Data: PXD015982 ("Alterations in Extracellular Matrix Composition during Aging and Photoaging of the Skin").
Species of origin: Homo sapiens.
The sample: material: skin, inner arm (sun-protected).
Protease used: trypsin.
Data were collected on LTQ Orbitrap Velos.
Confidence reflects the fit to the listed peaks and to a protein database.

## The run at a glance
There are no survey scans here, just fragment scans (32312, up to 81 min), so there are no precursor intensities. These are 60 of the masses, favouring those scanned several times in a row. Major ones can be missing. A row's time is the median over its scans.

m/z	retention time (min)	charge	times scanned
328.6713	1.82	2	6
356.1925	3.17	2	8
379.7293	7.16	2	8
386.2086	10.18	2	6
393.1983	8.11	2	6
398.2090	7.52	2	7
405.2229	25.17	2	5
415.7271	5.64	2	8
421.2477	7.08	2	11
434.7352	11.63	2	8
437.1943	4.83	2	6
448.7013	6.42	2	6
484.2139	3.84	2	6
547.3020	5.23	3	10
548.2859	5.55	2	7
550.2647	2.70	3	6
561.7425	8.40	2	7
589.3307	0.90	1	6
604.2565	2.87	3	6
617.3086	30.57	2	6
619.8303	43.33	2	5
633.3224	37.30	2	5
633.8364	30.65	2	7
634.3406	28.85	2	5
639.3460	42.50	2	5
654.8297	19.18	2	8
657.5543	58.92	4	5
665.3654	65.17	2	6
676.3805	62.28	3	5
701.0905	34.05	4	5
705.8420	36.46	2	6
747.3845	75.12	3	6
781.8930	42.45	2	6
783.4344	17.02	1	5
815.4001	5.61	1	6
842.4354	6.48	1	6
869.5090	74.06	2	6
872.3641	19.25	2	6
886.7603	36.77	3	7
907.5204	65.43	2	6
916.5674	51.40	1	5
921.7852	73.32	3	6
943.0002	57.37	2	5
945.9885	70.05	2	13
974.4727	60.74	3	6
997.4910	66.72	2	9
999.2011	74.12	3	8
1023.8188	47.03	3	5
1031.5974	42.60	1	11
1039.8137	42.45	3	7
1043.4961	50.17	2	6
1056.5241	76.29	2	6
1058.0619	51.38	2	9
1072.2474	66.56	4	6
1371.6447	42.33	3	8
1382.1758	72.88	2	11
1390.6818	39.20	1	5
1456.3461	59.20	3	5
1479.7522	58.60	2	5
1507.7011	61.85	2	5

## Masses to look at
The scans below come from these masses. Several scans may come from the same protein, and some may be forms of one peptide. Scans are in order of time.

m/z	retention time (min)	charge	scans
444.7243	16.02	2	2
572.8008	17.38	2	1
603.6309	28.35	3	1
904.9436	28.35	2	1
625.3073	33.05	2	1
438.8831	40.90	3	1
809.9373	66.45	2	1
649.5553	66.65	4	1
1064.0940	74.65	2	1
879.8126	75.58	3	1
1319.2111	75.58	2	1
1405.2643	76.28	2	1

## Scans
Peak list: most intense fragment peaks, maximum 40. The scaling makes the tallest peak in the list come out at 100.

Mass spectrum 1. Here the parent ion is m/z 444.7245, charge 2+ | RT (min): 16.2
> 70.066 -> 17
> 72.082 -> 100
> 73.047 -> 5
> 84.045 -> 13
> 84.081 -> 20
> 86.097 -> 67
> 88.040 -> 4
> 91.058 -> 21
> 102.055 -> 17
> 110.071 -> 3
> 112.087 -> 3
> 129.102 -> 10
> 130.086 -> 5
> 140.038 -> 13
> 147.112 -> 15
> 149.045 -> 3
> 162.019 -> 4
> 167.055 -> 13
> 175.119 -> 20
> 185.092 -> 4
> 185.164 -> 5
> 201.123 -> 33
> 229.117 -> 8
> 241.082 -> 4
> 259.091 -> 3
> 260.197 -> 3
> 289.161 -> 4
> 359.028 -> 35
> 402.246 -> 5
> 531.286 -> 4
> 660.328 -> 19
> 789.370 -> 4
Marked peaks:
  175.119 y1
  289.161 y2
  402.246 y3
  531.286 y4
  660.328 y5
  789.370 y6
  229.117 b2
  201.123 a2
  241.082 internal EE-H2O
  259.091 internal EE
  72.082 V immonium
  84.045 E-H2O immonium
  86.097 L/I immonium
  102.055 E immonium
  112.087 R-NH3 immonium
Peptide call: VEEELNR
Est. probability: 99%

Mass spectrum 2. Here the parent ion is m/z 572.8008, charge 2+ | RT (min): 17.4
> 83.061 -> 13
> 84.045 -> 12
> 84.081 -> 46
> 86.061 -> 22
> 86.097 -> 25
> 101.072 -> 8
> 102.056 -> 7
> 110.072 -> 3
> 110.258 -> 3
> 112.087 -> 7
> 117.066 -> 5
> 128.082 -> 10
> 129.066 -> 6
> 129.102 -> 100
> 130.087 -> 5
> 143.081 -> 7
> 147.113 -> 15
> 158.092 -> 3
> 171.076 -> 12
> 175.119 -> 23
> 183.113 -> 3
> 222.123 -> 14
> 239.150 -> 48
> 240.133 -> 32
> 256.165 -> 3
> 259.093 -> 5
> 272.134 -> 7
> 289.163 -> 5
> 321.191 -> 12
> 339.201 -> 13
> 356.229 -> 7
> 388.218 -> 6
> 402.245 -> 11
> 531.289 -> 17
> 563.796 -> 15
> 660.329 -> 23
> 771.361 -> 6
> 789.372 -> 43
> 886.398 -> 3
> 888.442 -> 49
Compared with scan 1, the neutral mass is about 256.15 Da heavier. The peaks in common include scan 1's y1, y2, y3, y4, y5 and y6.
Marked peaks:
  175.119 y1
  289.163 y2
  402.245 y3
  531.289 y4
  660.329 y5
  789.372 y6
  888.442 y7
  356.229 b3
  158.092 y1-NH3
  272.134 y2-NH3
  771.361 y6-H2O
  239.150 b2-H2O
  240.133 b2-NH3
  339.201 b3-NH3
  101.072 a1
  563.796 precursor-H2O^2
  259.093 internal EE
  84.045 E-H2O immonium
  84.081 K-NH3 immonium
  86.097 L/I immonium
  102.056 E immonium
  112.087 R-NH3 immonium
Peptide call: QKVEEELNR
Est. probability: 99%

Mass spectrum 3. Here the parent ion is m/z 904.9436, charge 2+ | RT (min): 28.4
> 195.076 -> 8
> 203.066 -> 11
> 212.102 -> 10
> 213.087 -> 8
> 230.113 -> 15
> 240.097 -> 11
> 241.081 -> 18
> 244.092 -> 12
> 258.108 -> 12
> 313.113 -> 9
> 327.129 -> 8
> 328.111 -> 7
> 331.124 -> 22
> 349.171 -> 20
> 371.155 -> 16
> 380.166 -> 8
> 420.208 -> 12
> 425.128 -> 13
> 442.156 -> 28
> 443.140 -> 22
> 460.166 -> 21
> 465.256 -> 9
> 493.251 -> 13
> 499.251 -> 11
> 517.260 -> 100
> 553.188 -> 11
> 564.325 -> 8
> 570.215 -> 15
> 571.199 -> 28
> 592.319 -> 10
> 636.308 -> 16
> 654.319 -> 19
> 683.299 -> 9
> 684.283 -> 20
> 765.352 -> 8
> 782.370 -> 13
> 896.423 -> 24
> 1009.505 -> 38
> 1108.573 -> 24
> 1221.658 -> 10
Marked peaks:
  349.171 y3
  420.208 y4
  517.260 y5
  654.319 y6
  782.370 y7
  896.423 y8
  1009.505 y9
  1108.573 y10
  1221.658 y11
  258.108 b2
  460.166 b4
  499.251 y5-H2O
  636.308 y6-H2O
  765.352 y7-NH3
  240.097 b2-H2O
  241.081 b2-NH3
  327.129 b3-H2O
  328.111 b3-NH3
  442.156 b4-H2O
  443.140 b4-NH3
  570.215 b5-H2O
  571.199 b5-NH3
  683.299 b6-H2O
  684.283 b6-NH3
  230.113 a2
  203.066 internal SD
  244.092 internal DQ
  313.113 internal SDQ-H2O
  331.124 internal SDQ
  371.155 internal PASD
  380.166 internal NQH
  493.251 internal LNQH
Peptide call: QESDQLVLNQHPASDK
Est. probability: 99%

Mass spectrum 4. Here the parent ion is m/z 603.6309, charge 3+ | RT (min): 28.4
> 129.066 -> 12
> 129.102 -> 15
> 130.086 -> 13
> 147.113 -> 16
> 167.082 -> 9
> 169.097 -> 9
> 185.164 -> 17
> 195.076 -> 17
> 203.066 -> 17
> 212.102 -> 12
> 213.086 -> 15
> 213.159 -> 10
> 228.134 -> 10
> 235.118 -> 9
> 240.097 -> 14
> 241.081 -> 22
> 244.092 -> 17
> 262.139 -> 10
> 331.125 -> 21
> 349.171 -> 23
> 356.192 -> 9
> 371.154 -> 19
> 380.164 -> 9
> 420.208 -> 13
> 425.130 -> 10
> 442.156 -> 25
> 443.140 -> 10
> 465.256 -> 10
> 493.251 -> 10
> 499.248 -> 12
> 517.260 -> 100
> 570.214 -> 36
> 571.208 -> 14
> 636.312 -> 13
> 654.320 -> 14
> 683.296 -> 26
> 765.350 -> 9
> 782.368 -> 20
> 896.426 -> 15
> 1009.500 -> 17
The same neutral mass as scan 3, at another charge and at about the same time. Recurring here: that scan's y3, y4, y5, y6, y8 and y9.
Marked peaks:
  147.113 y1
  262.139 y2
  349.171 y3
  420.208 y4
  517.260 y5
  654.320 y6
  896.426 y8
  1009.500 y9
  129.102 y1-H2O
  130.086 y1-NH3
  499.248 y5-H2O
  636.312 y6-H2O
  765.350 y7-NH3
  240.097 b2-H2O
  241.081 b2-NH3
  442.156 b4-H2O
  443.140 b4-NH3
  570.214 b5-H2O
  683.296 b6-H2O
  169.097 internal PA
  185.164 internal LV-CO
  203.066 internal SD
  213.159 internal LV
  228.134 internal LN
  235.118 internal HP
  244.092 internal DQ
  331.125 internal SDQ
  356.192 internal LNQ
  371.154 internal PASD
  380.164 internal NQH
  493.251 internal LNQH
Peptide call: QESDQLVLNQHPASDK
Est. probability: 99%

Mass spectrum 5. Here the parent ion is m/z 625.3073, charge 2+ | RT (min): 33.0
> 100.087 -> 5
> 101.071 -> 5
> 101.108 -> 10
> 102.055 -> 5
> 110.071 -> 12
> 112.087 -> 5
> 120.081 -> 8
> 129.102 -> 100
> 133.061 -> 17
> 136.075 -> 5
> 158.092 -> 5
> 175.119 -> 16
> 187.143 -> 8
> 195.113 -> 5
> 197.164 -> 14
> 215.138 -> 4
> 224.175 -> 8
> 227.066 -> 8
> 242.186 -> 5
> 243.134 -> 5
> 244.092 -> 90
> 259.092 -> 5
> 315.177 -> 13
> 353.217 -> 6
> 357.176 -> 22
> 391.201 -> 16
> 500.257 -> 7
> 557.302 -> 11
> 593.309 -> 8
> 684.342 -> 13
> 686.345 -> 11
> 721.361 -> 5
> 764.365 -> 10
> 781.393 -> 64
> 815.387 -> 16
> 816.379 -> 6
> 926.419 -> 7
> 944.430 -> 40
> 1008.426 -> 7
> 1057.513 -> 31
Marked peaks:
  175.119 y1
  1008.426 y8
  242.186 b2
  158.092 y1-NH3
  315.177 y3-CH4SO
  557.302 y5-CH4SO
  686.345 y6-CH4SO
  815.387 y7-CH4SO
  944.430 y8-CH4SO
  1057.513 y9-CH4SO
  224.175 b2-H2O
  353.217 b3-H2O
  101.108 a1
  593.309 precursor-CH4SO^2
  102.055 E immonium
  112.087 R-NH3 immonium
Peptide call: KLEEELEGM[+15.9949]R
Est. probability: 60%
Another precursor seems to contribute: DQLLPPSPNNR (2+, m/z 625.83): b2 244.092, b3 357.176, y4 500.257, y6 684.342, y7 781.393

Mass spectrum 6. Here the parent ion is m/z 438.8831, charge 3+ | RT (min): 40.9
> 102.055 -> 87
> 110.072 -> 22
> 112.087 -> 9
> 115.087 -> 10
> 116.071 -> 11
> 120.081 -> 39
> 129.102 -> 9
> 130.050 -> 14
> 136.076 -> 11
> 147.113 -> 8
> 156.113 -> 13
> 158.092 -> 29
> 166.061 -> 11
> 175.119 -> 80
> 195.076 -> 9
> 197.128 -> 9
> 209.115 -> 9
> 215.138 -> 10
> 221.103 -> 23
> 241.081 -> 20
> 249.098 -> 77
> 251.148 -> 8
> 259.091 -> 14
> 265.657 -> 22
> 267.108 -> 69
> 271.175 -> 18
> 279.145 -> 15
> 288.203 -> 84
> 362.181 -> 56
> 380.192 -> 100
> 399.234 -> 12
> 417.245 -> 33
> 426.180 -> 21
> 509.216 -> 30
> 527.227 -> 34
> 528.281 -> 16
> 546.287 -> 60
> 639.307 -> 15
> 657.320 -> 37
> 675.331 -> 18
Marked peaks:
  175.119 y1
  288.203 y2
  417.245 y3
  546.287 y4
  675.331 y5
  267.108 b2
  380.192 b3
  527.227 b4
  158.092 y1-NH3
  271.175 y2-NH3
  399.234 y3-H2O
  528.281 y4-H2O
  657.320 y5-H2O
  249.098 b2-H2O
  362.181 b3-H2O
  509.216 b4-H2O
  102.055 a1
  241.081 internal EE-H2O
  251.148 internal HL
  259.091 internal EE
  110.072 H immonium
  112.087 R-NH3 immonium
Peptide call: EHLM[+15.9949]LEEELR
Est. probability: 99%

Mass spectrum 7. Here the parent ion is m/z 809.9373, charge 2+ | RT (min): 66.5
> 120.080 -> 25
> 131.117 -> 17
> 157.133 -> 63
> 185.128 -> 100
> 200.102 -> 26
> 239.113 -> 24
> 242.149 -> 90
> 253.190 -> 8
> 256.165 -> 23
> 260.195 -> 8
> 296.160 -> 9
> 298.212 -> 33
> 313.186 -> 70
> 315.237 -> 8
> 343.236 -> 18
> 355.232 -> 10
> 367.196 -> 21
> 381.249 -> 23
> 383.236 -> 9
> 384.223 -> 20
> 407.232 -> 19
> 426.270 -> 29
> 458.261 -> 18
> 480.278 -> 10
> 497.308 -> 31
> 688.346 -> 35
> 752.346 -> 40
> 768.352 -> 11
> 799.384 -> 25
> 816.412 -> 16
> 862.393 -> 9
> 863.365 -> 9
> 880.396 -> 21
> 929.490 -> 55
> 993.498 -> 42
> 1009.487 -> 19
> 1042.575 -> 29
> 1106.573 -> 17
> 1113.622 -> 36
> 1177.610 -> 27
Marked peaks:
  260.195 y2
  1009.487 y8
  185.128 b2
  298.212 b3
  426.270 b4
  497.308 b5
  480.278 b5-NH3
  157.133 a2
  313.186 internal LQA
  355.232 internal LLQ
Peptide call: ALLQAILQTEDM[+31.9898]LK
Est. probability: 75%

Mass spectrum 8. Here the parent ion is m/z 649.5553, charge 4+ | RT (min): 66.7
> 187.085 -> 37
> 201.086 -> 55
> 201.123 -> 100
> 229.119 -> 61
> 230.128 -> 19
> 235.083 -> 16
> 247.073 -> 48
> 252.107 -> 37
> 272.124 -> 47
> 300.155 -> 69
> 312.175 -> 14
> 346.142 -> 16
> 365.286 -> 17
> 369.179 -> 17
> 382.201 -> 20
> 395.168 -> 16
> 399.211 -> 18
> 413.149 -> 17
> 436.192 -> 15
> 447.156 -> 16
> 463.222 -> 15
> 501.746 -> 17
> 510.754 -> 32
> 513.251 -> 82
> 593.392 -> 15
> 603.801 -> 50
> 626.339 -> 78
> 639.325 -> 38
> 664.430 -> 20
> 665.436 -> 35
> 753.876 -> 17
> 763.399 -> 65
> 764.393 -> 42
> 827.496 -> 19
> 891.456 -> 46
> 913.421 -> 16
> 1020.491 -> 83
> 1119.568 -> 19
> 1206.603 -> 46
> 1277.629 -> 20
Marked peaks:
  312.175 y2
  399.211 y3
  513.251 y4
  626.339 y5
  763.399 y6
  382.201 y6^2
  891.456 y7
  1020.491 y8
  510.754 y8^2
  1119.568 y9
  1206.603 y10
  603.801 y10^2
  1277.629 y11
  639.325 y11^2
  201.086 b2
  447.156 b4
  501.746 y8-H2O^2
  201.123 internal DL-CO
  229.119 internal DL
  247.073 internal MD
  272.124 internal GVD
  300.155 internal DLA
  346.142 internal DMV
  395.168 internal EQH
Peptide call: AEMDMVAWGVDLASVEQHINSHR
Est. probability: 99%

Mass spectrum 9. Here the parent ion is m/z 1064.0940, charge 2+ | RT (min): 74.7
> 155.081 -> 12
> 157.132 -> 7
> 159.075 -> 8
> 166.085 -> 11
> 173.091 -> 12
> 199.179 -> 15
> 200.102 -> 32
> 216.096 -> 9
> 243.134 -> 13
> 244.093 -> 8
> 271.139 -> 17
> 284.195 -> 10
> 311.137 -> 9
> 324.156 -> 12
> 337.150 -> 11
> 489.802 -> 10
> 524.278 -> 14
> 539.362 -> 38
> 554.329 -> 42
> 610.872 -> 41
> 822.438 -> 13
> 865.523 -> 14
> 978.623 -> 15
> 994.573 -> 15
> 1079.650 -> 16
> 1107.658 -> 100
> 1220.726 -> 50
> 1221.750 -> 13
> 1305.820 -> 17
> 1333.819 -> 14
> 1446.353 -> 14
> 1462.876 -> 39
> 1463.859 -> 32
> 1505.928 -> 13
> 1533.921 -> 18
Marked peaks:
  166.085 y1
  324.156 y3
  284.195 b3
  539.362 b5
  865.523 b9
  978.623 b10
  489.802 b10^2
  1107.658 b11
  554.329 b11^2
  1220.726 b12
  610.872 b12^2
  1333.819 b13
  1462.876 b14
  1533.921 b15
  1079.650 a11
  1305.820 a13
  155.081 internal PG
  159.075 internal GT
  173.091 internal TA
  200.102 internal AQ
  243.134 internal LE
  271.139 internal AQA
Peptide call: IGLVRPGTALELLEAQAATGF
Est. probability: 99%

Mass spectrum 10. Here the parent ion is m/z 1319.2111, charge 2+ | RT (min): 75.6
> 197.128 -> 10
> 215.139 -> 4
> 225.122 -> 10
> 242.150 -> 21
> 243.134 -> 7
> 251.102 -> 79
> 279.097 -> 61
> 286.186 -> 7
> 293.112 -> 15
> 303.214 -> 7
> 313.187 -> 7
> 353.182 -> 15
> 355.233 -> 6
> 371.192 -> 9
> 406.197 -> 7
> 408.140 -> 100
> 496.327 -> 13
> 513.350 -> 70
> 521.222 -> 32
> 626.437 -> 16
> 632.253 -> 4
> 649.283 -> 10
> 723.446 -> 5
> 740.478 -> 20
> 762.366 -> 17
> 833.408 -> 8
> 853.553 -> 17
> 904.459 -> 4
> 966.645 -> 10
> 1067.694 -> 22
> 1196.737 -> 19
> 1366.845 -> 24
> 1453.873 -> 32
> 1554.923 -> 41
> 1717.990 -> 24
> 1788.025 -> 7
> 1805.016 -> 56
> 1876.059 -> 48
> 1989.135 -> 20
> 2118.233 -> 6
Marked peaks:
  303.214 y2
  513.350 y4
  626.437 y5
  740.478 y6
  966.645 y8
  1067.694 y9
  1196.737 y10
  1366.845 y12
  1453.873 y13
  1554.923 y14
  1717.990 y15
  1805.016 y16
  1876.059 y17
  1989.135 y18
  279.097 b2
  408.140 b3
  521.222 b4
  649.283 b5
  762.366 b6
  833.408 b7
  286.186 y2-NH3
  496.327 y4-NH3
  723.446 y6-NH3
  632.253 b5-NH3
  251.102 a2
  197.128 internal TL-H2O
  215.139 internal TL
  225.122 internal EL-H2O
  242.150 internal LQ
  243.134 internal EL
  293.112 internal YE
  313.187 internal QLA
  353.182 internal ELQ-H2O
  355.233 internal LQL
  371.192 internal ELQ
  406.197 internal YEL
Peptide call: DYELQLASYTSGLETLLNIPIKR
Est. probability: 99%

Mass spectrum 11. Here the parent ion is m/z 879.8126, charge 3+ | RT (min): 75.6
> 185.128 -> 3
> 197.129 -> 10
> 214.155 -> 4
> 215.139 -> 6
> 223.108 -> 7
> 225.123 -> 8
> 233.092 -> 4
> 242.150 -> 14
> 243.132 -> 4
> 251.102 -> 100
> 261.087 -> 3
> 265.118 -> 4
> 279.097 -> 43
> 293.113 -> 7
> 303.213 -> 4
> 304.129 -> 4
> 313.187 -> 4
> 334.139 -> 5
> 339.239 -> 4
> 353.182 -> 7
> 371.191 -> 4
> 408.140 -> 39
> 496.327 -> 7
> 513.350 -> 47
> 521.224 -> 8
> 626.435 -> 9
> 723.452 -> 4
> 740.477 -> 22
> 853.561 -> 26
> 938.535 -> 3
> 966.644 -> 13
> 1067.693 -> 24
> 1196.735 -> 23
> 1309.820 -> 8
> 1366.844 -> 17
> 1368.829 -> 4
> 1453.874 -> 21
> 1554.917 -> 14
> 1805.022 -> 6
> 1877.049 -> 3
Same neutral mass as scan 10, in a different charge state and at about the same time. Shared peaks include that scan's y6, y8, y9, y10, y12, y13, y14 and y16.
Marked peaks:
  303.213 y2
  513.350 y4
  626.435 y5
  740.477 y6
  853.561 y7
  966.644 y8
  1067.693 y9
  1196.735 y10
  1309.820 y11
  1366.844 y12
  1453.874 y13
  1554.917 y14
  1805.022 y16
  938.535 y17^2
  279.097 b2
  408.140 b3
  521.224 b4
  496.327 y4-NH3
  723.452 y6-NH3
  261.087 b2-H2O
  251.102 a2
  185.128 internal LA
  197.129 internal TL-H2O
  214.155 internal LQ-CO
  215.139 internal TL
  225.123 internal EL-H2O
  242.150 internal LQ
  243.132 internal EL
  265.118 internal YT
  293.113 internal YE
  313.187 internal QLA
  339.239 internal PIK
  353.182 internal ELQ-H2O
  371.191 internal ELQ
Peptide call: DYELQLASYTSGLETLLNIPIKR
Est. probability: 99%

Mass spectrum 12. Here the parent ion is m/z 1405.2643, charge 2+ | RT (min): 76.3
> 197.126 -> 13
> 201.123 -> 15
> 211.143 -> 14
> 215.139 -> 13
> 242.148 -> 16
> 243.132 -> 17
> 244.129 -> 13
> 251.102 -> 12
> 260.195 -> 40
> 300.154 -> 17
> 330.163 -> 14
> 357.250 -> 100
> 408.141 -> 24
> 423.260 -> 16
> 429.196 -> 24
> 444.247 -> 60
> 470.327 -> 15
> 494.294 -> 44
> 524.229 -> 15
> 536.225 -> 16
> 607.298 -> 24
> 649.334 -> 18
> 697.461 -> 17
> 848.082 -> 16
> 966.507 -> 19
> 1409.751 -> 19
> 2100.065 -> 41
Marked peaks:
  260.195 y2
  357.250 y3
  470.327 y4
  697.461 y6
  201.123 b2
  444.247 b4
  607.298 b5
  197.126 internal TL-H2O
  211.143 internal IP
  215.139 internal TL
  242.148 internal LQ
  243.132 internal EL
  244.129 internal KD
  251.102 internal SY
  300.154 internal GLE
  408.141 internal DYE
Peptide call: SIKDYELQLASYTSGLETLLNIPIK
Est. probability: 90%

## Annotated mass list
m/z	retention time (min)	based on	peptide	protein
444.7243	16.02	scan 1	VEEELNR	DSP (or a close relative)
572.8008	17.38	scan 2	QKVEEELNR	DSP
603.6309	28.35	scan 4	QESDQLVLNQHPASDK	DSP
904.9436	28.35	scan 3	QESDQLVLNQHPASDK	DSP
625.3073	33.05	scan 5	KLEEELEGM[+15.9949]R (uncertain)	DSP, if the peptide is right
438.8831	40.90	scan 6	EHLM[+15.9949]LEEELR	DSP
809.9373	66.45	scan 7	ALLQAILQTEDM[+31.9898]LK (uncertain)	DSP, if the peptide is right
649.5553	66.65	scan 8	AEMDMVAWGVDLASVEQHINSHR	DSP
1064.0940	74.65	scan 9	IGLVRPGTALELLEAQAATGF	DSP
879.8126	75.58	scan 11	DYELQLASYTSGLETLLNIPIKR	DSP
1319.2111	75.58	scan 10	DYELQLASYTSGLETLLNIPIKR	DSP
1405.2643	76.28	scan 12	SIKDYELQLASYTSGLETLLNIPIK	DSP

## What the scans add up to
- Scans 1, 2, 3, 4, 6, 8, 9, 10, 11 and 12: 8 peptides of Desmoplakin (DSP, P15924). These scans cover residues 200-222, 331-346, 957-982, 1571-1579, 1716-1725 and 2280-2300 of its 2871 residues. 1 of the peptides could also come from a close relative. Scans 5 and 7 may belong here too.